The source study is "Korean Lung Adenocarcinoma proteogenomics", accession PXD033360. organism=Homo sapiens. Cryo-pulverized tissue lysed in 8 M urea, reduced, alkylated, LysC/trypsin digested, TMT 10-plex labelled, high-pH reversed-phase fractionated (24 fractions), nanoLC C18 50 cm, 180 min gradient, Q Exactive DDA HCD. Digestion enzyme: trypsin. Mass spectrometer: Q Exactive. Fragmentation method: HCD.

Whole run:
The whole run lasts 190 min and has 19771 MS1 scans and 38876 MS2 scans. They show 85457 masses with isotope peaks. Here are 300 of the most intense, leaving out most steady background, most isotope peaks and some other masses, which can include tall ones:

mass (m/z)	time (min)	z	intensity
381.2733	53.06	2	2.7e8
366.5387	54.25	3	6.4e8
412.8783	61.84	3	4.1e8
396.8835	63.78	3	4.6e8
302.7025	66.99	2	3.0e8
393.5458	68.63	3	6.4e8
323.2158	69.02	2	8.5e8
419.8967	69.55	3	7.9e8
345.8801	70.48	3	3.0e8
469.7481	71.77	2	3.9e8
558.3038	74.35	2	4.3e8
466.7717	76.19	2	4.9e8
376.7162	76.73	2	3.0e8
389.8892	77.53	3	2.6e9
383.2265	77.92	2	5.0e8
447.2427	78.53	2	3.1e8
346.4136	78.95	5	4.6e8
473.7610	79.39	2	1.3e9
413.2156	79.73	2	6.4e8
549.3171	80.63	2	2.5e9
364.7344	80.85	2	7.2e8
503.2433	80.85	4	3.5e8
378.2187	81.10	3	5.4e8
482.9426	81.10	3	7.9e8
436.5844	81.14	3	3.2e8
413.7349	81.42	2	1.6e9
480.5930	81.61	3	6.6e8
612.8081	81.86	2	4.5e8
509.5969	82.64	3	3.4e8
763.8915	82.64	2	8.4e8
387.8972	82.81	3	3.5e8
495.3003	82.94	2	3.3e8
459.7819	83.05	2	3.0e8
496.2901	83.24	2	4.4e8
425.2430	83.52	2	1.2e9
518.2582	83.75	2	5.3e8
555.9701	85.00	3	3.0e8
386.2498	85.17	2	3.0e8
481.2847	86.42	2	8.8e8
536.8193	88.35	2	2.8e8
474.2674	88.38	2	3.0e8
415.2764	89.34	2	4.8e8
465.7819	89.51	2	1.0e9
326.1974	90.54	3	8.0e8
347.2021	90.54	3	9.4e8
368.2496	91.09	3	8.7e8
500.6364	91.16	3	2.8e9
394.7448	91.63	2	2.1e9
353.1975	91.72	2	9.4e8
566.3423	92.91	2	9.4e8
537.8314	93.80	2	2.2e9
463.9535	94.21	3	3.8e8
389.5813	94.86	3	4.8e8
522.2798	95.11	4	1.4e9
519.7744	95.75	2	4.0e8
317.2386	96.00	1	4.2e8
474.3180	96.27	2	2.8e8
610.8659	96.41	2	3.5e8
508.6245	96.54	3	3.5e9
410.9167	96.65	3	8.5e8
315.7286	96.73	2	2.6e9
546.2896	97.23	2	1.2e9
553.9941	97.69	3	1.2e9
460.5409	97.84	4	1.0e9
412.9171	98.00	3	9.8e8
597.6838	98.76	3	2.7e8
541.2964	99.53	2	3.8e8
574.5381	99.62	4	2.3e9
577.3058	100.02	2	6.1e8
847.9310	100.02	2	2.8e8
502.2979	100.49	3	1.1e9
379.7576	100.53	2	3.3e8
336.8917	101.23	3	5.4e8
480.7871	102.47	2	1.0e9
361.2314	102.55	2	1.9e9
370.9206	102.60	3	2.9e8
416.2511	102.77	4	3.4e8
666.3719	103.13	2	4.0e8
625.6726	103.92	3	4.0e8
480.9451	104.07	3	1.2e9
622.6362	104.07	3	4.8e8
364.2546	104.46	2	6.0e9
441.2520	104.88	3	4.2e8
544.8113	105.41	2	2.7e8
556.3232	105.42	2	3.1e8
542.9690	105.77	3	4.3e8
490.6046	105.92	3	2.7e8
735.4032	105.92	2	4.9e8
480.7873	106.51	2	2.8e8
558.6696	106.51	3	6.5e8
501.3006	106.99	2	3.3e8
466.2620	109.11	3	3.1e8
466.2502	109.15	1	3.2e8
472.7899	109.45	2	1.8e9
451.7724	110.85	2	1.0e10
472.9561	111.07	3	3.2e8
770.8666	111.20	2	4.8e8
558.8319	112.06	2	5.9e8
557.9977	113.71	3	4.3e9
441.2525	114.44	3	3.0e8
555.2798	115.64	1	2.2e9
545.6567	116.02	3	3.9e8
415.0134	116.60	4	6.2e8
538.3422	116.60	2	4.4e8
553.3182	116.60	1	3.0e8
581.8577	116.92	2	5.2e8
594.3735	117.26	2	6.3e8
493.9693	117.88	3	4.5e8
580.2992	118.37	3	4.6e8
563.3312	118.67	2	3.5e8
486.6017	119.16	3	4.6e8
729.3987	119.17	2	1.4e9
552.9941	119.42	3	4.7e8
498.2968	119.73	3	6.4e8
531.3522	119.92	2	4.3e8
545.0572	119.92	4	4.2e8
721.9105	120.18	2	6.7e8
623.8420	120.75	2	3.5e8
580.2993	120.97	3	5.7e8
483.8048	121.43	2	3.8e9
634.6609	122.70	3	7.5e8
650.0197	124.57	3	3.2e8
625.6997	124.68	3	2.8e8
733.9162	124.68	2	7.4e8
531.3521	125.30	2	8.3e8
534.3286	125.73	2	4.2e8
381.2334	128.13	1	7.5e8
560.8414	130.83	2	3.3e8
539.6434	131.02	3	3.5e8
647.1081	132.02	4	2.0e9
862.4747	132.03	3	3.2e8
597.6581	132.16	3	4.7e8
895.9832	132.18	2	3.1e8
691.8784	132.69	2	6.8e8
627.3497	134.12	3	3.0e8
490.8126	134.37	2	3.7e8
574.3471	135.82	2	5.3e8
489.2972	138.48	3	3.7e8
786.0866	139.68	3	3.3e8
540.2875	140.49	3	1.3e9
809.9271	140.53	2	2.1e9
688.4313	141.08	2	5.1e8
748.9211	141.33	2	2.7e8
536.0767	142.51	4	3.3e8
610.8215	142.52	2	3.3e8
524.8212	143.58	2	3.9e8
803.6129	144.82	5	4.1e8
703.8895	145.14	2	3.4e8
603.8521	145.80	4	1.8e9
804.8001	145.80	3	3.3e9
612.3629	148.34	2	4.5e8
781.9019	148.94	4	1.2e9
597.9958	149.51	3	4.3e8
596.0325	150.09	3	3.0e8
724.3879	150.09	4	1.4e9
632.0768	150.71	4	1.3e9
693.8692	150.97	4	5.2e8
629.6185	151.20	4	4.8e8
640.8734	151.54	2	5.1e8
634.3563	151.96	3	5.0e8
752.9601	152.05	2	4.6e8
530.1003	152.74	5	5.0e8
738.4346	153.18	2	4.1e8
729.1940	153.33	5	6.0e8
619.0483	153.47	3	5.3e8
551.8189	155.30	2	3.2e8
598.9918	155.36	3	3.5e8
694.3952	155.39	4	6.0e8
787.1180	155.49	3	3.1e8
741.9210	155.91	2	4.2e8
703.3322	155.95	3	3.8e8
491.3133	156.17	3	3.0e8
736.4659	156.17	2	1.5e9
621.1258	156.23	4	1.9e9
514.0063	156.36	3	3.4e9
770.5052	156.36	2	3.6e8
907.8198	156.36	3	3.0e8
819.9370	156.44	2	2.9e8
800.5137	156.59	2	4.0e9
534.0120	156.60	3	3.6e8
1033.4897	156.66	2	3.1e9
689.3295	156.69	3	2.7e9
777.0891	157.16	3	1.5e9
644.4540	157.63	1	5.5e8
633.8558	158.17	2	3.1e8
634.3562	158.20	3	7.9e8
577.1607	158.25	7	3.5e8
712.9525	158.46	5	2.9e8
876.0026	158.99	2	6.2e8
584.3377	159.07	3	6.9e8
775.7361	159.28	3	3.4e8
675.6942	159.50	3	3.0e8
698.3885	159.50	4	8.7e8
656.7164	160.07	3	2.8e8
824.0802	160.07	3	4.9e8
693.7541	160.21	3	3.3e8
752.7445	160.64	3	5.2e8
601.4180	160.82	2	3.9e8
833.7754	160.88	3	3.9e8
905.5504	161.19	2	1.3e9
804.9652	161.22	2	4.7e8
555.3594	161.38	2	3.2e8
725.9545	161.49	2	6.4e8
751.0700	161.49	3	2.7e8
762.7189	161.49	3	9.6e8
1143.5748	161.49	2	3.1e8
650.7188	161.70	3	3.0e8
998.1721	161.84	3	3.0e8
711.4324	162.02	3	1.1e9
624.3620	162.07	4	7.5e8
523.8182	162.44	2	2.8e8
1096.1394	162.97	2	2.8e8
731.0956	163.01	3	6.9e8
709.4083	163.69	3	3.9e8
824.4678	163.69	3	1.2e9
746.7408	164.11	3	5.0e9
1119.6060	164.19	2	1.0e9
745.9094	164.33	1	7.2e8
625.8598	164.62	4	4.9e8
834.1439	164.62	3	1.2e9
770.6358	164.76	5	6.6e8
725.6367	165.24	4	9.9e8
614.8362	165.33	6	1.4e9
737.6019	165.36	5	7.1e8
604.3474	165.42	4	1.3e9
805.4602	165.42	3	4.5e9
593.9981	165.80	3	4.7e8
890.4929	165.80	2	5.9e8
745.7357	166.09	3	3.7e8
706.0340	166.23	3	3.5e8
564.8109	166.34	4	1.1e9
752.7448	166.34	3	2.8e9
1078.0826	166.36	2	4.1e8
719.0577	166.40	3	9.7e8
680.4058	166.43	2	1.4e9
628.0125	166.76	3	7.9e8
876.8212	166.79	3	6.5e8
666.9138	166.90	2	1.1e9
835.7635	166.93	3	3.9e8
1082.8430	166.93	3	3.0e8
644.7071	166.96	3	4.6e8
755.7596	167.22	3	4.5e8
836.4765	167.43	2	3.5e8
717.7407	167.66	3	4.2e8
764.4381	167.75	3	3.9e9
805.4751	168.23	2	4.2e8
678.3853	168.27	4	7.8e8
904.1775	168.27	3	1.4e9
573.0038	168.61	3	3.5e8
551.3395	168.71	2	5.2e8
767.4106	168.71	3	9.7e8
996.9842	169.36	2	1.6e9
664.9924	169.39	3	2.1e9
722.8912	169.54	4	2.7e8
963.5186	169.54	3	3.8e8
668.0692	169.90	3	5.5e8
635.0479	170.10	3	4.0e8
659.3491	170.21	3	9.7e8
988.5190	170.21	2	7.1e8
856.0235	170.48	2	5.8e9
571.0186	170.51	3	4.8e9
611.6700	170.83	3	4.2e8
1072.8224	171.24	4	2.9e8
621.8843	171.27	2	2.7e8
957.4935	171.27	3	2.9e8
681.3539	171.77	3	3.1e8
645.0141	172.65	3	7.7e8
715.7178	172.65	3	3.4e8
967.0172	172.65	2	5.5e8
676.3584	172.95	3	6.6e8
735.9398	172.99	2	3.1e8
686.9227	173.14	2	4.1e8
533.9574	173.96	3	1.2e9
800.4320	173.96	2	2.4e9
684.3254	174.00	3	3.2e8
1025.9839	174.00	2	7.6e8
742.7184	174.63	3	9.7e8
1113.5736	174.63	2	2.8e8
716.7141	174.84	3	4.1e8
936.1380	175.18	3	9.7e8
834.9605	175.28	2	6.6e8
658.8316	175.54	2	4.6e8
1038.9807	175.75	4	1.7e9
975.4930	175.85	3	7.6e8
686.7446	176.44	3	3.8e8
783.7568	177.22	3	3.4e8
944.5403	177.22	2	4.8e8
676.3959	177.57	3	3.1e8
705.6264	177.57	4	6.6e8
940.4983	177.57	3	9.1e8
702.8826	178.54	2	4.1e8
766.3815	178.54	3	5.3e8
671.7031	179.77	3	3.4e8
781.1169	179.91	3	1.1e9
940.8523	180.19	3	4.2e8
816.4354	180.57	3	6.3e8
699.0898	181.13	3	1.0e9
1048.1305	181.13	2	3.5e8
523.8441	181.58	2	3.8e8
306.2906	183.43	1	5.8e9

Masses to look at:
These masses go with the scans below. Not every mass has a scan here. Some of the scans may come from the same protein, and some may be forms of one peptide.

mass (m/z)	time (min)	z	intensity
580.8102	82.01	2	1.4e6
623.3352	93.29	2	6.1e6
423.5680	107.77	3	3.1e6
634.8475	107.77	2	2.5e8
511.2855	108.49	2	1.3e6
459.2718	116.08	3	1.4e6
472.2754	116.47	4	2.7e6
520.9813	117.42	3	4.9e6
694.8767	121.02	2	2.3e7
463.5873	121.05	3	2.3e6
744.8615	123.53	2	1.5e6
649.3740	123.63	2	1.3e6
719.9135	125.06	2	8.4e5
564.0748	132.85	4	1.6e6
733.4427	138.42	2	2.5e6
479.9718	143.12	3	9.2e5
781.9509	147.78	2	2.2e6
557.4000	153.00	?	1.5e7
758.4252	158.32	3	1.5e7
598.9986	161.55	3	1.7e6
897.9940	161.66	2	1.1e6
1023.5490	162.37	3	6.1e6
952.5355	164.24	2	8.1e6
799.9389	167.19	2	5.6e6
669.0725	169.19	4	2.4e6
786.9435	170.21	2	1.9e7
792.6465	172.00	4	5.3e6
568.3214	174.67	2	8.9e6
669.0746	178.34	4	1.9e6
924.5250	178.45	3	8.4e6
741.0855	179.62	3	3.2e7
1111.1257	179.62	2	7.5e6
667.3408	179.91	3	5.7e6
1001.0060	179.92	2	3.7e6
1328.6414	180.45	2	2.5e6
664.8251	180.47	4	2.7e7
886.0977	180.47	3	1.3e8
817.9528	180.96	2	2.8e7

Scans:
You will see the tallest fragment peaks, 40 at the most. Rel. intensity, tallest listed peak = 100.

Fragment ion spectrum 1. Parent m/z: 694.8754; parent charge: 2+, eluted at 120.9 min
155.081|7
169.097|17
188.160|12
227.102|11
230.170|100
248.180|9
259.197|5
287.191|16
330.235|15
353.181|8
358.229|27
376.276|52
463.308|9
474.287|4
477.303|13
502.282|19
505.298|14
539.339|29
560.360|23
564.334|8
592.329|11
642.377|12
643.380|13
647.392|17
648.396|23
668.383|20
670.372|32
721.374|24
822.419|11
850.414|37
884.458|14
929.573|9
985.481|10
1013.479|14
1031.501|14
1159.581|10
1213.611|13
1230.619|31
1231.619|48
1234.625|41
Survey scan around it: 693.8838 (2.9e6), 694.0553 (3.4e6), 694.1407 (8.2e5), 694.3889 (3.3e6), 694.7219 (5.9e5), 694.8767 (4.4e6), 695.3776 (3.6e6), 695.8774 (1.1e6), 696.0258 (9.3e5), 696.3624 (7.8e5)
Annotation: 230.170 = intact tag, 259.197 = a1, 287.191 = b1, 330.235 = a2, 358.229 = b2, 376.276 = y1, 477.303 = a3, 505.298 = b3, 539.339 = y2, 564.334 = a4, 592.329 = b4, 668.383 = y3, 721.374 = b5, 822.419 = a6, 850.414 = b6, 884.458 = y5, 985.481 = a7, 1013.479 = b7
Assignment: (tmt)-GAFSEEYK(tmt)
Est. probability: 99%
Source protein: 2',3'-cyclic-nucleotide 3'-phosphodiesterase (CNP, P09543)

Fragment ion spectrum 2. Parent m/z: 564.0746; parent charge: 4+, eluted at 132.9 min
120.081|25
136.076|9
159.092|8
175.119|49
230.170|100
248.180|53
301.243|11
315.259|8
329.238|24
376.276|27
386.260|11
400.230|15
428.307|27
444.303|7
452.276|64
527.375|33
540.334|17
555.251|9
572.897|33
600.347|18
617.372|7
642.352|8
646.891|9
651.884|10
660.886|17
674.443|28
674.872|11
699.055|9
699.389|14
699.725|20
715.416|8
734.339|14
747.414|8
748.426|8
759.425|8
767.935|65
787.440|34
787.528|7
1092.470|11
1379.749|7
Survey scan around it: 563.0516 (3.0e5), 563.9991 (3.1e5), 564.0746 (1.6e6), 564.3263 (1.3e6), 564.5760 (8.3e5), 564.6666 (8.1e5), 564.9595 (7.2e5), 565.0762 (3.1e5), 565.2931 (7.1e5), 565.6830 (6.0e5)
Annotation: 120.081 = F immonium, 136.076 = Y immonium, 175.119 = y1, 230.170 = intact tag, 301.243 = a1, 329.238 = b1, 428.307 = b2, 527.375 = b3, 555.251 = y8^2+, 572.897 = b6^2+, 642.352 = y13^3+, 674.443 = b4, 734.339 = y5-17, 787.528 = b5, 1092.470 = y8-17
Assignment: (tmt)-VVVFIK(tmt)PTC(cam)PYC(cam)RR
Est. probability: 99%
Source protein: Glutaredoxin-1 (GLRX, P35754)

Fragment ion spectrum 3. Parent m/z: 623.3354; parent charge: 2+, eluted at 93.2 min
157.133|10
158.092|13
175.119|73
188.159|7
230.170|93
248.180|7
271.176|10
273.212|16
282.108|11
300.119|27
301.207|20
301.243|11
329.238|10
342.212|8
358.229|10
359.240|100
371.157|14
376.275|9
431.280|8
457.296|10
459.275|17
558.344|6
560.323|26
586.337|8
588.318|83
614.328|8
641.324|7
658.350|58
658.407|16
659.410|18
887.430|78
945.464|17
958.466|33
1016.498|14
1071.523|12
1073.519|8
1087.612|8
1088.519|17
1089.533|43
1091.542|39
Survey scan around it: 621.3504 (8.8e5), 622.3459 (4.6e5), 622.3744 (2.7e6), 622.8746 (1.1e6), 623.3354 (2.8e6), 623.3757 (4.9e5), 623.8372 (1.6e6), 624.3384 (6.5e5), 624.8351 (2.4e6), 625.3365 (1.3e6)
Annotation: 158.092 = y1-17, 175.119 = y1, 230.170 = intact tag, 271.176 = y2-17, 273.212 = a1, 282.108 = internal-PSD-18, 300.119 = internal-PSD, 301.207 = b1, 342.212 = y3-17, 358.229 = b2, 359.240 = y3, 371.157 = internal-PSDA, 431.280 = a3, 459.275 = b3, 560.323 = a4, 588.318 = b4, 614.328 = prec-18^2+, 641.324 = y6-17, 658.350 = y6, 887.430 = b7, 945.464 = y9, 958.466 = b8
Assignment: (tmt)-AGTEPSDAIR
Est. probability: 99%
Source protein: Pachytene checkpoint protein 2 homolog (TRIP13, Q15645)

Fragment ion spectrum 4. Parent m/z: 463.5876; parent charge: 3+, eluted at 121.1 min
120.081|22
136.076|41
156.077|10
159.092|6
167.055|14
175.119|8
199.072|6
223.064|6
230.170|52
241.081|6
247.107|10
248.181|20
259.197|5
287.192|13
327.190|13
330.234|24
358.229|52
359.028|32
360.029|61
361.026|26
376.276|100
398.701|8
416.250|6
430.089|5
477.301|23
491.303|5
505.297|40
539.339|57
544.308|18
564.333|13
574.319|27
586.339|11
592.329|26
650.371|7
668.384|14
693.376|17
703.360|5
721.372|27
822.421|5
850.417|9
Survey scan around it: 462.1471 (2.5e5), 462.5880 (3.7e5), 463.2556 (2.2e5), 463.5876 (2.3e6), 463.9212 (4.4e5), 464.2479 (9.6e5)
Same neutral mass as scan 1, at another charge and at about the same time. Shared peaks include scan 1's b2, b3, b4, b5, b6, y1, y2 and y3.
Annotation: 120.081 = F immonium, 136.076 = Y immonium, 230.170 = intact tag, 259.197 = a1, 287.192 = b1, 330.234 = a2, 358.229 = b2, 376.276 = y1, 477.301 = a3, 505.297 = b3, 539.339 = y2, 564.333 = a4, 574.319 = b4-18, 592.329 = b4, 650.371 = y3-18, 668.384 = y3, 693.376 = a5, 703.360 = b5-18, 721.372 = b5, 822.421 = a6, 850.417 = b6
Assignment: (tmt)-GAFSEEYK(tmt)
Est. probability: 99%
Source protein: 2',3'-cyclic-nucleotide 3'-phosphodiesterase (CNP, P09543)

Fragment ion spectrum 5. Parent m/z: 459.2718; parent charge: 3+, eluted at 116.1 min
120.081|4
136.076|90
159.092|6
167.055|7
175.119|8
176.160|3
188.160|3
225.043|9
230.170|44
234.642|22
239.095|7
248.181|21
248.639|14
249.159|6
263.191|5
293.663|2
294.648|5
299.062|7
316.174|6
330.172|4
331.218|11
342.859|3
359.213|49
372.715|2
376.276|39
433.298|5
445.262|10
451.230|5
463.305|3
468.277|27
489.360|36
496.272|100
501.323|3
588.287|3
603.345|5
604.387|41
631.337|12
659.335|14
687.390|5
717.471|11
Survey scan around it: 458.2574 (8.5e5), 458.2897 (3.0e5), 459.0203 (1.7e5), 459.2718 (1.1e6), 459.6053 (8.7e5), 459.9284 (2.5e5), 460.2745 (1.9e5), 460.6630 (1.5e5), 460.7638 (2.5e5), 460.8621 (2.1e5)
Annotation: 136.076 = Y immonium, 230.170 = intact tag, 248.639 = b2^2+, 330.172 = b3^2+, 331.218 = a1, 359.213 = b1, 376.276 = y1, 468.277 = a2, 489.360 = y2, 496.272 = b2, 604.387 = y3, 631.337 = a3, 659.335 = b3, 717.471 = y4
Assignment: (tmt)-Q(deam)HYIDLK(tmt)
Est. probability: 99%
Source protein: Nucleoside diphosphate kinase B (NME2, P22392) (or a close relative)

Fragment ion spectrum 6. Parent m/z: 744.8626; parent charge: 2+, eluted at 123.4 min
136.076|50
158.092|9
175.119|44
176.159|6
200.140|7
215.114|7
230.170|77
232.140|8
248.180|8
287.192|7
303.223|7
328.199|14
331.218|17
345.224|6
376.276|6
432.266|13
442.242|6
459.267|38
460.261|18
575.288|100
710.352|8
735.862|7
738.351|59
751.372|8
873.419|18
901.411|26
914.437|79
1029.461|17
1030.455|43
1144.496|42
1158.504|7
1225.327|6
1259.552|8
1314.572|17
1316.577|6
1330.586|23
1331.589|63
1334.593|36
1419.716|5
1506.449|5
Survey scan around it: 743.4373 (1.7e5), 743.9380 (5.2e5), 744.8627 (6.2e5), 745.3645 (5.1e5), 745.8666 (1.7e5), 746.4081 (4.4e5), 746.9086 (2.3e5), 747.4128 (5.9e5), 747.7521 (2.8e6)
Annotation: 136.076 = Y immonium, 158.092 = y1-17, 175.119 = y1, 215.114 = y2-17, 230.170 = intact tag, 232.140 = y2, 303.223 = a1, 328.199 = y3-17, 331.218 = b1, 345.224 = y3, 432.266 = a2, 459.267 = y4, 460.261 = b2, 575.288 = b3, 710.352 = a4, 735.862 = prec-18^2+, 738.351 = b4, 751.372 = y6, 873.419 = a5, 901.411 = b5, 914.437 = y7, 1029.461 = y8, 1030.455 = b6, 1144.496 = b7, 1158.504 = y9
Assignment: (tmt)-TEDYYENLGR
Est. probability: 99%
Source protein: Nesprin-2 (SYNE2, Q8WXH0)

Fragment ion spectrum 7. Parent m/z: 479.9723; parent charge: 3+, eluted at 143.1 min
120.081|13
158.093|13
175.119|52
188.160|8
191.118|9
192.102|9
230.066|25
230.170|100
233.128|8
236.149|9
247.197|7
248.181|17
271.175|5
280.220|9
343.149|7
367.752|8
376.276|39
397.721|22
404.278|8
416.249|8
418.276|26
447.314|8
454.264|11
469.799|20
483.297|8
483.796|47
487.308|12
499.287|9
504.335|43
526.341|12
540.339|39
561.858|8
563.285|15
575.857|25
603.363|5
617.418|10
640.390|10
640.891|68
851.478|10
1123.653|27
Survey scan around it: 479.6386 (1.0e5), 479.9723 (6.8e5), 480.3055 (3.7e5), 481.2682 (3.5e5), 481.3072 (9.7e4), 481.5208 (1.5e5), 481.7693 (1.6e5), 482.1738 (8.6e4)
Annotation: 120.081 = F immonium, 158.093 = y1-17, 175.119 = y1, 230.170 = intact tag, 271.175 = y2-17, 367.752 = b2^2+, 418.276 = b3^2+, 483.796 = b4^2+, 540.339 = b5^2+, 575.857 = b6^2+, 603.363 = y5, 851.478 = y7
Assignment: (tmt)-K(tmt)FTMLALR
Est. probability: 99%
Source protein: Cytochrome P450 2S1 (CYP2S1, Q96SQ9)

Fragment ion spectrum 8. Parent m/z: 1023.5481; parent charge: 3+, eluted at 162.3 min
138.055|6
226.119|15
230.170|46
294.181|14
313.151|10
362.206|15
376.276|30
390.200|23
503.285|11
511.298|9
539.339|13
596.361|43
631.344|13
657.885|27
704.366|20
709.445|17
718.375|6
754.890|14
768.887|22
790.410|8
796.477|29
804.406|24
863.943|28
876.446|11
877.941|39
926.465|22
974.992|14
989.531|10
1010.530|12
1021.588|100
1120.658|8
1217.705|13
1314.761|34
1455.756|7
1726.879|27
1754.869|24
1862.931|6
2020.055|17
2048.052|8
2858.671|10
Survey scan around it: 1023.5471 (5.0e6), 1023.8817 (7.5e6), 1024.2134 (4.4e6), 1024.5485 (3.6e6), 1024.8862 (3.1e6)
Annotation: 226.119 = internal-PQ, 230.170 = intact tag, 294.181 = internal-PPV, 313.151 = internal-PQS, 362.206 = a1, 376.276 = y1, 390.200 = b1, 503.285 = b2, 511.298 = y7^2+, 539.339 = y2, 596.361 = y3, 631.344 = b3, 657.885 = y10^2+, 704.366 = b10^2+, 709.445 = y4, 718.375 = b4, 768.887 = b11^2+, 796.477 = y5, 804.406 = b12^2+, 876.446 = b6, 877.941 = b13^2+, 926.465 = b14^2+, 974.992 = b15^2+, 989.531 = b7, 1021.588 = y7, 1120.658 = y8, 1217.705 = y9, 1314.761 = y10, 1726.879 = a13, 1754.869 = b13, 2020.055 = a16, 2048.052 = b16
Assignment: (tmt)-C(cam)LQSGTLFRDEAFPPVPQSLGYK(tmt)
Est. probability: 99%
Source protein: Calpain-1 catalytic subunit (CAPN1, P07384)

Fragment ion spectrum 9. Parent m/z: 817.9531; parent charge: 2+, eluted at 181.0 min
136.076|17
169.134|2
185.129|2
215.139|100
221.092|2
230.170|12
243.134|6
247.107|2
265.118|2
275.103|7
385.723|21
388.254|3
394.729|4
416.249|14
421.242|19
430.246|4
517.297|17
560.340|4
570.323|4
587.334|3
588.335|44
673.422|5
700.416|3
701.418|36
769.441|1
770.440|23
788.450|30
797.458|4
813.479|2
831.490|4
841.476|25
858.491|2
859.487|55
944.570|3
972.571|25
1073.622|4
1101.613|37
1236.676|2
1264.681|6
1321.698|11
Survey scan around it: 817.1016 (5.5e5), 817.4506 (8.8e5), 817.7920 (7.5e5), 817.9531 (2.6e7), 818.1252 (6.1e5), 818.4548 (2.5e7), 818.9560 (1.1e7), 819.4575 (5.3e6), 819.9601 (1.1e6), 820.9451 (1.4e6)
Annotation: 136.076 = Y immonium, 185.129 = internal-AI, 215.139 = y2, 221.092 = internal-YG, 230.170 = intact tag, 243.134 = internal-LE, 388.254 = a1, 416.249 = b1, 517.297 = b2, 560.340 = a3, 570.323 = b3-18, 588.335 = b3, 673.422 = a4, 701.418 = b4, 770.440 = b5-18, 788.450 = b5, 831.490 = a6, 841.476 = b6-18, 859.487 = b6, 944.570 = a7, 972.571 = b7, 1073.622 = a8, 1101.613 = b8, 1236.676 = a9, 1264.681 = b9, 1321.698 = b10
Assignment: (tmt)-WTAISALEYGVPV
Est. probability: 99%
Source protein: 6-phosphogluconate dehydrogenase, decarboxylating (PGD, P52209)

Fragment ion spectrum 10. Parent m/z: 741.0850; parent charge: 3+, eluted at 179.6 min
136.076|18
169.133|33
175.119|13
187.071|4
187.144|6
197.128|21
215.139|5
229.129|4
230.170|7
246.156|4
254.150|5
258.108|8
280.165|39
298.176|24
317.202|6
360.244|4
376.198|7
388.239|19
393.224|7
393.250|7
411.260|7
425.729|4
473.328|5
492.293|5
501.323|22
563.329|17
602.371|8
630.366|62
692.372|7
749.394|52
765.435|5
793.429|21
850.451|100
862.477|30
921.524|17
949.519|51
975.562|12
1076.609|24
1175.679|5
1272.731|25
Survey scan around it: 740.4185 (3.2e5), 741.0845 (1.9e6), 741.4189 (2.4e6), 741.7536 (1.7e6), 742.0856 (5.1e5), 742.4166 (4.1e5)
Annotation: 136.076 = Y immonium, 169.133 = internal-VP-28, 175.119 = y1, 187.071 = internal-GE, 187.144 = internal-TL-28, 197.128 = internal-VP, 215.139 = internal-TL, 229.129 = y2-17, 230.170 = intact tag, 246.156 = y2, 254.150 = internal-GVP, 258.108 = internal-GEA, 280.165 = internal-PVT-18, 298.176 = internal-PVT, 317.202 = b1, 360.244 = a2, 376.198 = y3-17, 388.239 = b2, 393.224 = y3, 411.260 = internal-PVTL, 473.328 = a3, 492.293 = y4, 501.323 = b3, 563.329 = y5, 602.371 = a4, 630.366 = b4, 692.372 = y6, 749.394 = y7, 765.435 = a5, 793.429 = b5, 850.451 = b6, 862.477 = y8, 921.524 = a7, 949.519 = b7, 975.562 = y9, 1076.609 = y10, 1175.679 = y11, 1272.731 = y12
Assignment: (tmt)-SALEYGVPVTLIGEAVFAR
Est. probability: 99%
Source protein: 6-phosphogluconate dehydrogenase, decarboxylating (PGD, P52209)

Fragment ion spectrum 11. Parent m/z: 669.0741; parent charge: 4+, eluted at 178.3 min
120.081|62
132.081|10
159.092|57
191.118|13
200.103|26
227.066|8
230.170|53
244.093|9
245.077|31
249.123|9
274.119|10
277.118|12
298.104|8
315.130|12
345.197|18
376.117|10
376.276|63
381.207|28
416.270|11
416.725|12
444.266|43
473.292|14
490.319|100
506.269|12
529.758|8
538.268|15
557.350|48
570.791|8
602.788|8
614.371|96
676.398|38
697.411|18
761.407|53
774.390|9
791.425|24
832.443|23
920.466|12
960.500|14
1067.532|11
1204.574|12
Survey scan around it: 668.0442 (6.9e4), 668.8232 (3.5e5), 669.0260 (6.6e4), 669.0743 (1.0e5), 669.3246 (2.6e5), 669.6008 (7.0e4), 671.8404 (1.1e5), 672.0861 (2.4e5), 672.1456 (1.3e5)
Annotation: 120.081 = F immonium, 159.092 = W immonium, 200.103 = internal-AQ, 227.066 = internal-DE-18, 230.170 = intact tag, 244.093 = internal-QD, 245.077 = internal-DE, 249.123 = internal-FE-28, 277.118 = internal-FE, 315.130 = internal-AQD, 345.197 = b1, 376.117 = internal-DEM, 376.276 = y1, 416.270 = a2, 444.266 = b2, 473.292 = y2-17, 490.319 = y2, 557.350 = b3, 614.371 = b4, 676.398 = y3, 697.411 = b5-64, 761.407 = b5, 791.425 = y4, 832.443 = b6, 920.466 = y5, 960.500 = b7, 1067.532 = y6, 1204.574 = b9
Assignment: (tmt)-DVLGM(ox)AQDEMAQAFEDWNK(tmt) selected as M+1
Est. probability: 99%
Source protein: 6-phosphogluconate dehydrogenase, decarboxylating (PGD, P52209)

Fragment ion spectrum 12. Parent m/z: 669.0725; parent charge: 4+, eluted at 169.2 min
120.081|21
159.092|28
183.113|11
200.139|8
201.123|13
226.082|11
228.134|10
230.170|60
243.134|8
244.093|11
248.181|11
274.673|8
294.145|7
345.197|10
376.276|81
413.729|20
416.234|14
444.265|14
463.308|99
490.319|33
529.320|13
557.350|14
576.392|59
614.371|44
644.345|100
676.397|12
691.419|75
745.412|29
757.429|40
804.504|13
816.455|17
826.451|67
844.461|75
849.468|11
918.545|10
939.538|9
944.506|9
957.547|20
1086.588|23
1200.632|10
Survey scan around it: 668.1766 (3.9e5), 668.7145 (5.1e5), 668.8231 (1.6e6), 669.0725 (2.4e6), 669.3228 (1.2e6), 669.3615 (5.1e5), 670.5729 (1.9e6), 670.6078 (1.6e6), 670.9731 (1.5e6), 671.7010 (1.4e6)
Annotation: 120.081 = F immonium, 159.092 = W immonium, 230.170 = intact tag, 345.197 = b1, 376.276 = y1, 444.265 = b2, 490.319 = y2, 557.350 = b3, 614.371 = b4, 676.397 = y3, 745.412 = b5, 816.455 = b6, 944.506 = b7
Assignment: (tmt)-DVLGMAQDEM(ox)AQAFEDWNK(tmt) selected as M+1
Est. probability: 95%
Source protein: 6-phosphogluconate dehydrogenase, decarboxylating (PGD, P52209)

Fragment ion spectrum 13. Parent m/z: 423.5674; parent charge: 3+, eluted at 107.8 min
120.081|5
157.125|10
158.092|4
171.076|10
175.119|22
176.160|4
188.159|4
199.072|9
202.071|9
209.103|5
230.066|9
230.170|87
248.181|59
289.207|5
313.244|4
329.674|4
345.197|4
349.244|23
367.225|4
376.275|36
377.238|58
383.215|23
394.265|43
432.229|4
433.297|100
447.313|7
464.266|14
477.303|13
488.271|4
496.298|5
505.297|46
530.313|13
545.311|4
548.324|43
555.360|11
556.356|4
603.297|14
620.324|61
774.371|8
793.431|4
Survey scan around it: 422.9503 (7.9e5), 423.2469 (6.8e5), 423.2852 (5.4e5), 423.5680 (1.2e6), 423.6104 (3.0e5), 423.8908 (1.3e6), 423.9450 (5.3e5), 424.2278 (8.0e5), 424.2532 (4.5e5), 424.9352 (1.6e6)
Annotation: 120.081 = F immonium, 230.170 = intact tag, 349.244 = a1, 376.275 = y1, 377.238 = b1, 433.297 = y2, 477.303 = a2, 488.271 = b2-17, 505.297 = b2, 530.313 = y3-18, 548.324 = y3, 603.297 = b3-17, 620.324 = b3
Assignment: (tmt)-FQDTDGK(tmt)
Est. probability: 98%
Source protein: 6-phosphogluconate dehydrogenase, decarboxylating (PGD, P52209)

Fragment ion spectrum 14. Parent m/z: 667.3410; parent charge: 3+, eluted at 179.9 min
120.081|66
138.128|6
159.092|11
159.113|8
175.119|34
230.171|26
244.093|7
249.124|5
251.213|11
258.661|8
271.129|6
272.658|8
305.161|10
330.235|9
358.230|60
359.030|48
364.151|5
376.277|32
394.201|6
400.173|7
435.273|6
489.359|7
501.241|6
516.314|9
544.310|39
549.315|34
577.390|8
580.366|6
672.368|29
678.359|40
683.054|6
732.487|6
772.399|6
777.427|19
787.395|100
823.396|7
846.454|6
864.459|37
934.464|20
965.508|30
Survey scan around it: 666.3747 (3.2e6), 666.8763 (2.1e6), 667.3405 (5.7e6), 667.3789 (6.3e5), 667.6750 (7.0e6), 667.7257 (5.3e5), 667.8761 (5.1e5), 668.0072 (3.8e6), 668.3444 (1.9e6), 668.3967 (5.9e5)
Annotation: 120.081 = F immonium, 159.092 = W immonium, 175.119 = y1, 230.171 = intact tag, 244.093 = internal-QD, 249.124 = internal-FT, 305.161 = y2-17, 330.235 = a1, 358.230 = b1, 364.151 = internal-DFT, 435.273 = y3, 516.314 = a2, 544.310 = b2, 549.315 = y4, 672.368 = b3, 678.359 = y5, 777.427 = y6, 787.395 = b4, 846.454 = y7-18, 864.459 = y7, 934.464 = b5, 965.508 = y8
Assignment: (tmt)-QWQDFTTSVENLFR
Est. probability: 99%
Source protein: Nesprin-2 (SYNE2, Q8WXH0)

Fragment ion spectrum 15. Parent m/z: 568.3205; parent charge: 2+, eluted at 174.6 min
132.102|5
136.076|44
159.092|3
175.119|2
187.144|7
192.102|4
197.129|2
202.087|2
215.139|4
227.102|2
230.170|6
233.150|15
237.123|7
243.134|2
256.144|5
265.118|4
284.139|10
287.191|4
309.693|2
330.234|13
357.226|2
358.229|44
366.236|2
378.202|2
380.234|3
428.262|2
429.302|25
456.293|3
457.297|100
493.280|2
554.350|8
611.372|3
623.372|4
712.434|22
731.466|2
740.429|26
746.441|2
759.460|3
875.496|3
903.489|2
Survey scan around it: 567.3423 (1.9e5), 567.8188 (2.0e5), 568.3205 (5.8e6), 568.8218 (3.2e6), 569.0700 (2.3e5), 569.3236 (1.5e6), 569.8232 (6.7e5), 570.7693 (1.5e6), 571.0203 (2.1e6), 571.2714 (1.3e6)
Annotation: 132.102 = y1, 136.076 = Y immonium, 159.092 = W immonium, 197.129 = internal-VP, 215.139 = y2-18, 230.170 = intact tag, 233.150 = y2, 237.123 = internal-YT-28, 256.144 = internal-PW-28, 265.118 = internal-YT, 284.139 = internal-PW, 287.191 = b1, 330.234 = a2, 358.229 = b2, 378.202 = y3-18, 429.302 = a3, 457.297 = b3, 554.350 = b4, 712.434 = a5, 740.429 = b5, 875.496 = a6, 903.489 = b6
Assignment: (tmt)-GAVPWYTI
Est. probability: 99%
Source protein: Acid ceramidase (ASAH1, Q13510)

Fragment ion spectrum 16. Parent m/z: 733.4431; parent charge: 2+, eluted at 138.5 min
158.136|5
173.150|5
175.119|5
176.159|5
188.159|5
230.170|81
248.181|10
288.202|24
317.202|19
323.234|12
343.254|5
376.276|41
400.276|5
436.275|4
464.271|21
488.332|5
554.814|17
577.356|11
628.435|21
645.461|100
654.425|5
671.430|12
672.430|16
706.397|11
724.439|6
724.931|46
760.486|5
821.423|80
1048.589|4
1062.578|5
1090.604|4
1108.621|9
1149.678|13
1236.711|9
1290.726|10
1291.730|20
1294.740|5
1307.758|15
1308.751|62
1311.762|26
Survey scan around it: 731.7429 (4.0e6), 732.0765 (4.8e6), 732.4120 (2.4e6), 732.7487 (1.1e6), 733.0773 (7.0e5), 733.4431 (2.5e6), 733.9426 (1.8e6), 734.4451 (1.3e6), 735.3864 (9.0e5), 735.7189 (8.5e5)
Annotation: 230.170 = intact tag, 317.202 = b1, 376.276 = y1, 436.275 = a2, 464.271 = b2, 577.356 = b3, 628.435 = y3-17, 645.461 = y3, 706.397 = b4, 724.439 = prec-18^2+, 724.931 = prec-17^2+, 760.486 = y4, 821.423 = b5, 1090.604 = b7, 1149.678 = y7
Assignment: (tmt)-SFLEDIRK(tmt)
Est. probability: 99%
Source protein: 6-phosphogluconate dehydrogenase, decarboxylating (PGD, P52209)

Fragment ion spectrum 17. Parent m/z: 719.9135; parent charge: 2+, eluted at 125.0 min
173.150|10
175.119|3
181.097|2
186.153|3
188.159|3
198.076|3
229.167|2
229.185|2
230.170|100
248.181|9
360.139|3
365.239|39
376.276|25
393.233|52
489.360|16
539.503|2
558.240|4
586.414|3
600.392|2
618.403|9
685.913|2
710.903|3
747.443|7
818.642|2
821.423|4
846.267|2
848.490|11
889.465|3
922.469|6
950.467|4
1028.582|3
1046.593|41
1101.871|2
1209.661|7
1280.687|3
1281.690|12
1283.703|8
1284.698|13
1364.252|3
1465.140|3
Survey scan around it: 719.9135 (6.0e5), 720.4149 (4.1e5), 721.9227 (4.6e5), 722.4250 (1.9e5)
Annotation: 230.170 = intact tag, 360.139 = internal-TEE, 365.239 = a1, 376.276 = y1, 393.233 = b1, 489.360 = y2, 558.240 = internal-PTTEE, 600.392 = y3-18, 618.403 = y3, 710.903 = prec-18^2+, 747.443 = y4, 821.423 = b5, 848.490 = y5, 922.469 = a6, 950.467 = b6, 1028.582 = y7-18, 1046.593 = y7
Assignment: (tmt)-YPTTEELK(tmt)
Est. probability: 99%
Source protein: Nesprin-2 (SYNE2, Q8WXH0)

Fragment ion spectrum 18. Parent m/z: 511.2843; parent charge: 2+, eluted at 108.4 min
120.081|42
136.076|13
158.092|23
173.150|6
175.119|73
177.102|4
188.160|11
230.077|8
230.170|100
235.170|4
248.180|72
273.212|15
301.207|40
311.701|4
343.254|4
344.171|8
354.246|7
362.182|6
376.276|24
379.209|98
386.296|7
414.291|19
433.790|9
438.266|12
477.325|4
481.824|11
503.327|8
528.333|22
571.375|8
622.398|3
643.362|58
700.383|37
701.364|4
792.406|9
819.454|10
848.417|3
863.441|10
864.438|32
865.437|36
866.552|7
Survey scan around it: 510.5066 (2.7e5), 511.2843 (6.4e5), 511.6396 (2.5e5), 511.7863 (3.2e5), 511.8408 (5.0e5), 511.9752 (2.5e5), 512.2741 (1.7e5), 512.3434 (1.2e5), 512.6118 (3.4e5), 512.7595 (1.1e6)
Annotation: 120.081 = F immonium, 158.092 = y1-17, 175.119 = y1, 230.077 = internal-ND, 230.170 = intact tag, 273.212 = a1, 301.207 = b1, 362.182 = y3-17, 379.209 = y3, 386.296 = a2, 414.291 = b2, 528.333 = b3, 643.362 = b4, 700.383 = b5
Assignment: (tmt)-AINDGFR
Est. probability: 99%
Source protein: Ephrin type-A receptor 2 (EPHA2, P29317)

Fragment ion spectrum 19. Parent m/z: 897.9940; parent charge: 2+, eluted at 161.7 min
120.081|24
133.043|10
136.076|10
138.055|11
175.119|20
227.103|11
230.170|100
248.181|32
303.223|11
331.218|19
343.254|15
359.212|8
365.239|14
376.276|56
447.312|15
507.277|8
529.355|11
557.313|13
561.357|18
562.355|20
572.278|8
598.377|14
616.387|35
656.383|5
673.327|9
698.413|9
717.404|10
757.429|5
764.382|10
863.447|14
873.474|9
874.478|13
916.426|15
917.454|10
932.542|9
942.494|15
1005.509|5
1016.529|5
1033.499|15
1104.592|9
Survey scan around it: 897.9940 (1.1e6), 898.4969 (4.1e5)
Annotation: 230.170 = intact tag, 303.223 = a1, 331.218 = b1, 376.276 = y1, 562.355 = y2, 764.382 = b5, 863.447 = b6, 932.542 = y5, 1104.592 = b8
Assignment: (tmt)-TSMQSVLQEWK(tmt)
Est. probability: 99%
Source protein: Nesprin-2 (SYNE2, Q8WXH0)

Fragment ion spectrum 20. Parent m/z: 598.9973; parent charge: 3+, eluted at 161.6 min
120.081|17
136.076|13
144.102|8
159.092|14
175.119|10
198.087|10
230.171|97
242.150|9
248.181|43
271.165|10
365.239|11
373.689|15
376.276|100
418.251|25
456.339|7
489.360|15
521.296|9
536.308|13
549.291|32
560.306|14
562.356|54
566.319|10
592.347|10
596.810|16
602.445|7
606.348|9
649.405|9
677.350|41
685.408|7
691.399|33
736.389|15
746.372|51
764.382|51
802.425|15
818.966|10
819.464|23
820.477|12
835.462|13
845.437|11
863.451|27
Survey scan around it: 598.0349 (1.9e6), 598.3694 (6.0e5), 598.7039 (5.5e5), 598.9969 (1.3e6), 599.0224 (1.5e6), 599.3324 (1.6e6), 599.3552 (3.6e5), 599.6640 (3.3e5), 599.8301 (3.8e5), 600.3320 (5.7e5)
The same neutral mass as scan 19, at another charge and at about the same time. The peaks in common include scan 19's b5, b6, y1 and y2.
Annotation: 159.092 = W immonium, 230.171 = intact tag, 242.150 = internal-LQ, 376.276 = y1, 418.251 = b2, 521.296 = a3, 549.291 = b3, 562.356 = y2, 677.350 = b4, 691.399 = y3, 736.389 = a5, 746.372 = b5-18, 764.382 = b5, 802.425 = y4-17, 819.464 = y4, 845.437 = b6-18, 863.451 = b6
Assignment: (tmt)-TSMQSVLQEWK(tmt)
Est. probability: 99%
Source protein: Nesprin-2 (SYNE2, Q8WXH0)

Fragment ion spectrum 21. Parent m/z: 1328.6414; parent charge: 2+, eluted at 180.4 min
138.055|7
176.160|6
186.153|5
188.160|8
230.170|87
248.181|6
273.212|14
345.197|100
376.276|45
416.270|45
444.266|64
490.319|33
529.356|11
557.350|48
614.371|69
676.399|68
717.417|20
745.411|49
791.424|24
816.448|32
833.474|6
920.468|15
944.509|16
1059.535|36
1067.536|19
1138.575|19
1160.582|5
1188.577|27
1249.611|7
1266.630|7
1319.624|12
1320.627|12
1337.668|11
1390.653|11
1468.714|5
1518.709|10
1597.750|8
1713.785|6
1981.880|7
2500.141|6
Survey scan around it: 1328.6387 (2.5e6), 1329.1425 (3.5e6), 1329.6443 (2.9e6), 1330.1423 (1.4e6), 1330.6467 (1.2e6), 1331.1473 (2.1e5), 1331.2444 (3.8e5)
Annotation: 230.170 = intact tag, 345.197 = b1, 376.276 = y1, 416.270 = a2, 444.266 = b2, 490.319 = y2, 529.356 = a3, 557.350 = b3, 614.371 = b4, 676.399 = y3, 717.417 = a5, 745.411 = b5, 791.424 = y4, 816.448 = b6, 920.468 = y5, 944.509 = b7, 1059.535 = b8, 1067.536 = y6, 1138.575 = y7, 1160.582 = a9, 1188.577 = b9, 1249.611 = y8-17, 1266.630 = y8, 1319.624 = b10, 1320.627 = b10 13C, 1337.668 = y9, 1390.653 = b11, 1468.714 = y10, 1518.709 = b12, 1597.750 = y11
Assignment: (tmt)-DVLGMAQDEMAQAFEDWNK(tmt)
Est. probability: 99%
Source protein: 6-phosphogluconate dehydrogenase, decarboxylating (PGD, P52209)

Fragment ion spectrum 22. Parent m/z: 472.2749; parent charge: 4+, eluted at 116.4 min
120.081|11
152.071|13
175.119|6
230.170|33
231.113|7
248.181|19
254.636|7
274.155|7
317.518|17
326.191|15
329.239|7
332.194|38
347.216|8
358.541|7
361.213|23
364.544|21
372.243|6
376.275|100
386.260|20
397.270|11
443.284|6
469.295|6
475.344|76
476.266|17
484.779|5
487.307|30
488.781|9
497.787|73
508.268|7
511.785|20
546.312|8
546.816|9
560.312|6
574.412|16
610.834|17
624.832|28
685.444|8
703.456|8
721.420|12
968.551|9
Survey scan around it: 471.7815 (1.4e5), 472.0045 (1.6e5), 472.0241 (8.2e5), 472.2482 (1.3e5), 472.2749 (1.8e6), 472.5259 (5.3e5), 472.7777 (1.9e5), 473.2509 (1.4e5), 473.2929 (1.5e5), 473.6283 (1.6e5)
Annotation: 120.081 = F immonium, 230.170 = intact tag, 329.239 = b1, 361.213 = b5^2+, 376.275 = y1, 386.260 = b2, 469.295 = b3-18, 475.344 = y2, 487.307 = b3, 508.268 = b7^2+, 574.412 = y3, 685.444 = y4-18, 703.456 = y4, 721.420 = b5
Assignment: (tmt)-VGTPHFM(ox)APEVVK(tmt)
Est. probability: 85%
Source protein: Peripheral plasma membrane protein CASK (CASK, O14936)

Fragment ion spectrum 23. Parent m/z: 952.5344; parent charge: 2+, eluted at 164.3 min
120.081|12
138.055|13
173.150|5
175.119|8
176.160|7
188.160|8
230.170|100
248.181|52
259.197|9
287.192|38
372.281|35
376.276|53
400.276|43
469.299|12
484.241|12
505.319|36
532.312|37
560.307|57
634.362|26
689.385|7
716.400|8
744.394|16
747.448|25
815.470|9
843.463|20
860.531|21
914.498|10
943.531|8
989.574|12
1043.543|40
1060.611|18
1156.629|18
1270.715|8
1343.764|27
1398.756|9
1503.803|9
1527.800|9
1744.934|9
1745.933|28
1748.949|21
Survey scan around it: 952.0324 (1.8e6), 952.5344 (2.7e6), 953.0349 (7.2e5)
Annotation: 230.170 = intact tag, 259.197 = a1, 287.192 = b1, 372.281 = a2, 376.276 = y1, 400.276 = b2, 484.241 = internal-PSVAE, 505.319 = y2, 532.312 = a3, 560.307 = b3, 634.362 = y3, 716.400 = a5, 744.394 = b5, 747.448 = y4, 815.470 = a6, 843.463 = b6, 860.531 = y5, 914.498 = b7, 943.531 = prec-17^2+, 989.574 = y6, 1043.543 = b8, 1060.611 = y7, 1156.629 = b9, 1343.764 = y10, 1398.756 = b11, 1503.803 = y11, 1527.800 = b12
Assignment: (tmt)-GLC(cam)PSVAEIIEEK(tmt) selected as M+1
Est. probability: 99%
Source protein: Nesprin-2 (SYNE2, Q8WXH0)

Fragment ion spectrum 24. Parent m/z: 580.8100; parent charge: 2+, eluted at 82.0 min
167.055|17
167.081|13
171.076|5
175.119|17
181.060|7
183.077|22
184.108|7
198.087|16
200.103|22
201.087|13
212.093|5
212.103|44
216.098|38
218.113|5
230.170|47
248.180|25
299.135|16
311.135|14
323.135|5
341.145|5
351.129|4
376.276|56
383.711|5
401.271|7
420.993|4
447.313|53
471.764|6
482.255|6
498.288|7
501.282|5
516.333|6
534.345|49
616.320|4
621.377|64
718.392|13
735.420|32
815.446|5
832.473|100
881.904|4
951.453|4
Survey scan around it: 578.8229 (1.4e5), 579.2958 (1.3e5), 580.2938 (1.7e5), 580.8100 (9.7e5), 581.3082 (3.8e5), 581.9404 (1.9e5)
Annotation: 183.077 = b2-18, 184.108 = internal-PN-28, 198.087 = internal-SQ-18, 201.087 = b2, 212.103 = internal-PN, 216.098 = internal-SQ, 230.170 = intact tag, 299.135 = internal-PNS, 311.135 = b3-18, 376.276 = y1, 447.313 = y2, 471.764 = y7-18^2+, 516.333 = y3-18, 534.345 = y3, 621.377 = y4, 718.392 = y5-17, 735.420 = y5, 815.446 = y6-17, 832.473 = y6
Assignment: (ac)-ASQPNSSAK(tmt)
Est. probability: 99%
Source protein: Kinesin-like protein KIF11 (KIF11, P52732)

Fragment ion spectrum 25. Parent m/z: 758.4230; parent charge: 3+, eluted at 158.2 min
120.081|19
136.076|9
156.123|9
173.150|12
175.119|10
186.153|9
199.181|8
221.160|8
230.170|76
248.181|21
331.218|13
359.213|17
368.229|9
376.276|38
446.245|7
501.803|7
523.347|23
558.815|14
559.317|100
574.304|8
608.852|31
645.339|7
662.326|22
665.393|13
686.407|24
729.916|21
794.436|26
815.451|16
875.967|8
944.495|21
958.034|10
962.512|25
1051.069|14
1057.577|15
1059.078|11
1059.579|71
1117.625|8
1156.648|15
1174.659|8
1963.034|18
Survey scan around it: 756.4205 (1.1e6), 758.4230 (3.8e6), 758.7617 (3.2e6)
Annotation: 120.081 = F immonium, 136.076 = Y immonium, 230.170 = intact tag, 331.218 = a1, 359.213 = b1, 376.276 = y1, 446.245 = b2, 501.803 = b5^2+, 523.347 = y2, 559.317 = b6^2+, 574.304 = b3, 608.852 = b7^2+, 645.339 = b4, 665.393 = b8^2+, 686.407 = y3, 729.916 = b9^2+, 794.436 = b10^2+, 815.451 = y4, 875.967 = b11^2+, 944.495 = y5, 958.034 = y12^2+, 1057.577 = y6, 1117.625 = b6, 1156.648 = y7
Assignment: (tmt)-ESQAK(tmt)DVIEEYFK(tmt)
Est. probability: 99%
Source protein: Small ribosomal subunit protein eS12 (RPS12, P25398)

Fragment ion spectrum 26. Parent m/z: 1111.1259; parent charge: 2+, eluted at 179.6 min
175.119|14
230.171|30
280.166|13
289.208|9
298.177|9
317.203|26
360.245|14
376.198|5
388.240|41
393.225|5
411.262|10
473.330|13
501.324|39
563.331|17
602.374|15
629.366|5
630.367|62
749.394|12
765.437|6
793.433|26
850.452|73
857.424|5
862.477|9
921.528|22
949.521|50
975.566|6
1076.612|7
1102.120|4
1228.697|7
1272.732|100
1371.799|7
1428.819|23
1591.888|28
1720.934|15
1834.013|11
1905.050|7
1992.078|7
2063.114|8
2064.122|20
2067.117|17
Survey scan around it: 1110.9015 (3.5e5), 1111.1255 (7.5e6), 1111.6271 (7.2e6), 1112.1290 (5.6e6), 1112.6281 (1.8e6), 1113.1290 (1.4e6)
Same neutral mass as scan 10, in a different charge state and at about the same time. The peaks in common include scan 10's y1, y3, y5, y7, y8, y9, y10 and y12.
Annotation: 175.119 = y1, 230.171 = intact tag, 280.166 = internal-PVT-18, 289.208 = a1, 298.177 = internal-PVT, 317.203 = b1, 360.245 = a2, 376.198 = y3-17, 388.240 = b2, 393.225 = y3, 411.262 = internal-PVTL, 473.330 = a3, 501.324 = b3, 563.331 = y5, 602.374 = a4, 630.367 = b4, 749.394 = y7, 765.437 = a5, 793.433 = b5, 850.452 = b6, 862.477 = y8, 921.528 = a7, 949.521 = b7, 975.566 = y9, 1076.612 = y10, 1102.120 = prec-18^2+, 1272.732 = y12, 1371.799 = y13, 1428.819 = y14, 1591.888 = y15, 1720.934 = y16, 1834.013 = y17, 1905.050 = y18
Assignment: (tmt)-SALEYGVPVTLIGEAVFAR
Est. probability: 99%
Source protein: 6-phosphogluconate dehydrogenase, decarboxylating (PGD, P52209)

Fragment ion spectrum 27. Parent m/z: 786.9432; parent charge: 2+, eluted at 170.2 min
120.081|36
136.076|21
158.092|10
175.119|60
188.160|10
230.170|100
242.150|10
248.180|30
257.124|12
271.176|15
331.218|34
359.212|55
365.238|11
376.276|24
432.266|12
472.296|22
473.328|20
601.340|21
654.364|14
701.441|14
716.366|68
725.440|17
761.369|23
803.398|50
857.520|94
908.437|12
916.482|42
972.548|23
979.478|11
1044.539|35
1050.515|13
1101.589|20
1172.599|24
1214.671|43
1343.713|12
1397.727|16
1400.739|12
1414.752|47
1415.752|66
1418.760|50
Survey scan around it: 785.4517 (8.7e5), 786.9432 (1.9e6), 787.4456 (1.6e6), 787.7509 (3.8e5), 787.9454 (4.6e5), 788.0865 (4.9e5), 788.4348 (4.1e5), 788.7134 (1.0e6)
Annotation: 158.092 = y1-17, 175.119 = y1, 230.170 = intact tag, 242.150 = internal-LQ, 257.124 = internal-QQ, 271.176 = y2-17, 331.218 = a1, 359.212 = b1, 472.296 = b2, 601.340 = b3, 716.366 = b4, 803.398 = b5, 857.520 = y7, 916.482 = b6, 972.548 = y8, 1044.539 = b7, 1101.589 = y9, 1172.599 = b8, 1214.671 = y10
Assignment: (tmt)-ELEDSLQQLLR
Est. probability: 99%
Source protein: Nesprin-2 (SYNE2, Q8WXH0)

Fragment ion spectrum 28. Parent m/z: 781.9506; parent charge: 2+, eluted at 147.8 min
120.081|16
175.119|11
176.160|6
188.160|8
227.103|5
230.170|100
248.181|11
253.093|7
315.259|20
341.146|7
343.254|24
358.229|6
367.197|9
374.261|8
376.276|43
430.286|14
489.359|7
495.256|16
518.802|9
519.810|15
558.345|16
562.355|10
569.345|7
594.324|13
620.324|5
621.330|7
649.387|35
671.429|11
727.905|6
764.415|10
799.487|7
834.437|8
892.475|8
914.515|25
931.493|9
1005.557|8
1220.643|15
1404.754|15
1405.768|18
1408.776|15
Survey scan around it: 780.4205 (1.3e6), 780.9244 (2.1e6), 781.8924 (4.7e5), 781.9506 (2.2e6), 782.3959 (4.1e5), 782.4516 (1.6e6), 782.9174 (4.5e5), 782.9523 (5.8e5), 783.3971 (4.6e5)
Annotation: 230.170 = intact tag, 315.259 = a1, 343.254 = b1, 376.276 = y1, 430.286 = b2, 558.345 = b3, 562.355 = y2, 649.387 = y3, 671.429 = b4, 764.415 = y4, 799.487 = b5, 892.475 = y5, 914.515 = b6, 1005.557 = y6, 1220.643 = y8
Assignment: (tmt)-ISQLQDSWK(tmt)
Est. probability: 99%
Source protein: Nesprin-2 (SYNE2, Q8WXH0)

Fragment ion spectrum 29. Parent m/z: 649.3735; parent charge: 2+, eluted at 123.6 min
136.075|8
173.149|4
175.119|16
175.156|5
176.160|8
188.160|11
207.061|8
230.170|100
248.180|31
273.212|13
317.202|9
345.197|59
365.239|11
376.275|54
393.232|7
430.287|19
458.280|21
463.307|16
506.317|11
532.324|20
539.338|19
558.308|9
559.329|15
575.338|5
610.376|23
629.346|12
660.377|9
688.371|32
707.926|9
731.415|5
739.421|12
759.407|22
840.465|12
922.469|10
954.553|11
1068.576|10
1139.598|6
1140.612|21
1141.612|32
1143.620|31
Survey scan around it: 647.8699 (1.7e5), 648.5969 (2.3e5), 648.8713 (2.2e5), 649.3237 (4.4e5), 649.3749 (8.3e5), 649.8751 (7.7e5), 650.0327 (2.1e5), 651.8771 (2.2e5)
Annotation: 136.075 = Y immonium, 230.170 = intact tag, 317.202 = a1, 345.197 = b1, 376.275 = y1, 430.287 = a2, 458.280 = b2, 539.338 = y2, 559.329 = b3, 610.376 = y3, 660.377 = a4, 688.371 = b4, 731.415 = a5, 739.421 = y4, 759.407 = b5, 840.465 = y5, 922.469 = b6
Assignment: (tmt)-DLTEAYK(tmt)
Est. probability: 99%
Source protein: Nuclear receptor corepressor 2 (NCOR2, Q9Y618)

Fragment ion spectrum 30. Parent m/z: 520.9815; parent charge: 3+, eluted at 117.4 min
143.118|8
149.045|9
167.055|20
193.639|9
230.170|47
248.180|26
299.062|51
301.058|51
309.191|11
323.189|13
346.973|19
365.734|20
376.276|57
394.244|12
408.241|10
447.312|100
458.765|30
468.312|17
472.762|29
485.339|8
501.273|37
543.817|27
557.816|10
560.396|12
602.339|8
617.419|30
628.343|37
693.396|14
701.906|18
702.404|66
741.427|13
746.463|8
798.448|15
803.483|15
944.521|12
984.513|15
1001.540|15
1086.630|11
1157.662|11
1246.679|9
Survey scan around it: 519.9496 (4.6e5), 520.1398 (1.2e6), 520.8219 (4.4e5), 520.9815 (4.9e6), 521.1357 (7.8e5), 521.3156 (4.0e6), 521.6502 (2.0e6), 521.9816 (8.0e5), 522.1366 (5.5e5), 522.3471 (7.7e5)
Annotation: 193.639 = b1^2+, 230.170 = intact tag, 323.189 = b3^2+, 376.276 = y1, 408.241 = b5^2+, 447.312 = y2, 468.312 = b2-17, 472.762 = b6^2+, 485.339 = b2, 501.273 = b7^2+, 557.816 = b8^2+, 560.396 = y3, 617.419 = y4, 628.343 = b3-17, 741.427 = b4-17, 746.463 = y5, 798.448 = b5-17, 803.483 = y6, 944.521 = b6, 984.513 = b7-17, 1001.540 = b7, 1157.662 = y9-18
Assignment: (tmt)-RVC(cam)LGEGLAK(tmt)
Est. probability: 99%
Source protein: Cytochrome P450 2S1 (CYP2S1, Q96SQ9)

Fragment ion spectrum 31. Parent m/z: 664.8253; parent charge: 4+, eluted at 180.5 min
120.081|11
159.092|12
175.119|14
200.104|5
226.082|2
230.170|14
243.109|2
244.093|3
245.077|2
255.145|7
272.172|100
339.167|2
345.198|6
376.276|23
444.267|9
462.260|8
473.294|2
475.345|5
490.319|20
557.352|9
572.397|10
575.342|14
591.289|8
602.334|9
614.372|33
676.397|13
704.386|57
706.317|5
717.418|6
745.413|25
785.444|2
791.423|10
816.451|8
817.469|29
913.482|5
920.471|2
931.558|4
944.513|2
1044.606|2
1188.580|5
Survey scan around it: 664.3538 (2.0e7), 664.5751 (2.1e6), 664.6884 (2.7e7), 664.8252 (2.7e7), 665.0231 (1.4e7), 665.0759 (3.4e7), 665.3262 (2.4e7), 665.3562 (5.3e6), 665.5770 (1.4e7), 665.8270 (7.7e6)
Same neutral mass as scan 21, in a different charge state and at about the same time. Recurring here: that scan's b6, b7, b9, y1, y2, y3, y4 and y5.
Annotation: 120.081 = F immonium, 159.092 = W immonium, 230.170 = intact tag, 345.198 = b1, 376.276 = y1, 444.267 = b2, 473.294 = y2-17, 490.319 = y2, 557.352 = b3, 614.372 = b4, 676.397 = y3, 717.418 = a5, 745.413 = b5, 791.423 = y4, 816.451 = b6, 920.471 = y5, 944.513 = b7, 1188.580 = b9
Assignment: (tmt)-DVLGMAQDEMAQAFEDWNK(tmt)
Est. probability: 99%
Source protein: 6-phosphogluconate dehydrogenase, decarboxylating (PGD, P52209)
Likely co-fragmented peptide: (tmt)-TMLELINQLDGFDPR (3+), giving 175.119 = y1, 272.172 = y2, 462.260 = b2, 575.342 = b3, 591.289 = y5, 704.386 = b4, 706.317 = y6, 817.469 = b5

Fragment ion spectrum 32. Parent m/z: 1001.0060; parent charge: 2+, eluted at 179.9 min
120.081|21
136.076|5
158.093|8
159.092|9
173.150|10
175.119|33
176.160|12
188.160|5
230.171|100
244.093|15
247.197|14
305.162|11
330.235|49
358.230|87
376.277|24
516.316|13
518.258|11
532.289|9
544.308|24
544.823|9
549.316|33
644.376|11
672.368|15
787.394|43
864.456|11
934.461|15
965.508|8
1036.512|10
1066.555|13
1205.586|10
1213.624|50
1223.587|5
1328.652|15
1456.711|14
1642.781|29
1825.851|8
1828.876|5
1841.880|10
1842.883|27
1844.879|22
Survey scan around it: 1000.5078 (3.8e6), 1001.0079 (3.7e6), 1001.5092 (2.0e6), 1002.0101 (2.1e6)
Annotation: 120.081 = F immonium, 158.093 = y1-17, 159.092 = W immonium, 175.119 = y1, 230.171 = intact tag, 244.093 = internal-QD, 305.162 = y2-17, 330.235 = a1, 358.230 = b1, 516.316 = a2, 532.289 = y4-17, 544.308 = b2, 549.316 = y4, 644.376 = a3, 672.368 = b3, 787.394 = b4, 864.456 = y7, 934.461 = b5, 965.508 = y8, 1066.555 = y9, 1205.586 = b8-18, 1213.624 = y10, 1223.587 = b8, 1328.652 = y11, 1456.711 = y12, 1642.781 = y13
Assignment: (tmt)-QWQDFTTSVENLFR selected as M+1
Est. probability: 99%
Source protein: Nesprin-2 (SYNE2, Q8WXH0)

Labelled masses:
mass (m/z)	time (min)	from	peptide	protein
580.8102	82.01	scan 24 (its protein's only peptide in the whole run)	(ac)-ASQPNSSAK(tmt)	KIF11 (rests on one peptide)
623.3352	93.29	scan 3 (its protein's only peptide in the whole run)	(tmt)-AGTEPSDAIR	TRIP13 (rests on one peptide)
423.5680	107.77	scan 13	(tmt)-FQDTDGK(tmt)	PGD
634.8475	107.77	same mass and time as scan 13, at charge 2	(tmt)-FQDTDGK(tmt)	PGD
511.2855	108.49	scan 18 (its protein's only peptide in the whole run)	(tmt)-AINDGFR	EPHA2 (rests on one peptide)
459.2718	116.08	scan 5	(tmt)-Q(deam)HYIDLK(tmt)	NME2 (or a close relative)
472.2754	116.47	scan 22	(tmt)-VGTPHFM(ox)APEVVK(tmt)	CASK
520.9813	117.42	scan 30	(tmt)-RVC(cam)LGEGLAK(tmt)	CYP2S1
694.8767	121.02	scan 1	(tmt)-GAFSEEYK(tmt)	CNP
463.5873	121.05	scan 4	(tmt)-GAFSEEYK(tmt)	CNP
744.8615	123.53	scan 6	(tmt)-TEDYYENLGR	SYNE2
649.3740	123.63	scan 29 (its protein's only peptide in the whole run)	(tmt)-DLTEAYK(tmt)	NCOR2 (rests on one peptide)
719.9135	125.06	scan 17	(tmt)-YPTTEELK(tmt)	SYNE2
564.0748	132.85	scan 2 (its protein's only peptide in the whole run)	(tmt)-VVVFIK(tmt)PTC(cam)PYC(cam)RR	GLRX (rests on one peptide)
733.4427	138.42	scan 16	(tmt)-SFLEDIRK(tmt)	PGD
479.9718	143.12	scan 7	(tmt)-K(tmt)FTMLALR	CYP2S1
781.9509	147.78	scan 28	(tmt)-ISQLQDSWK(tmt)	SYNE2
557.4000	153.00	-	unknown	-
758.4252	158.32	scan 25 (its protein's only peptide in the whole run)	(tmt)-ESQAK(tmt)DVIEEYFK(tmt)	RPS12 (rests on one peptide)
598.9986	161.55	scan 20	(tmt)-TSMQSVLQEWK(tmt)	SYNE2
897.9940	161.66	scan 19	(tmt)-TSMQSVLQEWK(tmt)	SYNE2
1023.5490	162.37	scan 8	(tmt)-C(cam)LQSGTLFRDEAFPPVPQSLGYK(tmt)	CAPN1
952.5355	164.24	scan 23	(tmt)-GLC(cam)PSVAEIIEEK(tmt) selected as M+1	SYNE2
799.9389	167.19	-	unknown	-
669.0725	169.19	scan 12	(tmt)-DVLGMAQDEM(ox)AQAFEDWNK(tmt) selected as M+1	PGD
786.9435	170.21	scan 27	(tmt)-ELEDSLQQLLR	SYNE2
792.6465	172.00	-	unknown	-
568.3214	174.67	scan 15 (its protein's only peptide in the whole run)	(tmt)-GAVPWYTI	ASAH1 (rests on one peptide)
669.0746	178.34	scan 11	(tmt)-DVLGM(ox)AQDEMAQAFEDWNK(tmt) selected as M+1	PGD
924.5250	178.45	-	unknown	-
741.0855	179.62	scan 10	(tmt)-SALEYGVPVTLIGEAVFAR	PGD
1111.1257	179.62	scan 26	(tmt)-SALEYGVPVTLIGEAVFAR	PGD
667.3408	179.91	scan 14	(tmt)-QWQDFTTSVENLFR	SYNE2
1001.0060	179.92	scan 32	(tmt)-QWQDFTTSVENLFR selected as M+1	SYNE2
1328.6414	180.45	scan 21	(tmt)-DVLGMAQDEMAQAFEDWNK(tmt)	PGD
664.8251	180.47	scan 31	(tmt)-DVLGMAQDEMAQAFEDWNK(tmt)	PGD
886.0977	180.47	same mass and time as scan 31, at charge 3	(tmt)-DVLGMAQDEMAQAFEDWNK(tmt)	PGD
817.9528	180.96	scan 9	(tmt)-WTAISALEYGVPV	PGD

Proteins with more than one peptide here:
- Scans 6, 14, 17, 19, 20, 23, 27, 28 and 32: 7 peptides of Nesprin-2 (SYNE2, Q8WXH0). These scans cover residues 1634-1643, 1937-1947, 4492-4499, 5270-5280, 5346-5358, 5701-5714 and 5784-5792 of its 6885 residues.
- Scans 7 and 30: 2 peptides of Cytochrome P450 2S1 (CYP2S1, Q96SQ9). These scans cover residues 129-136 and 438-447 of its 504 residues.
- Scans 9, 10, 11, 12, 13, 16, 21, 26 and 31: 5 peptides of 6-phosphogluconate dehydrogenase, decarboxylating (PGD, P52209). These scans cover residues 207-225, 242-248, 266-288 and 318-325 of its 483 residues.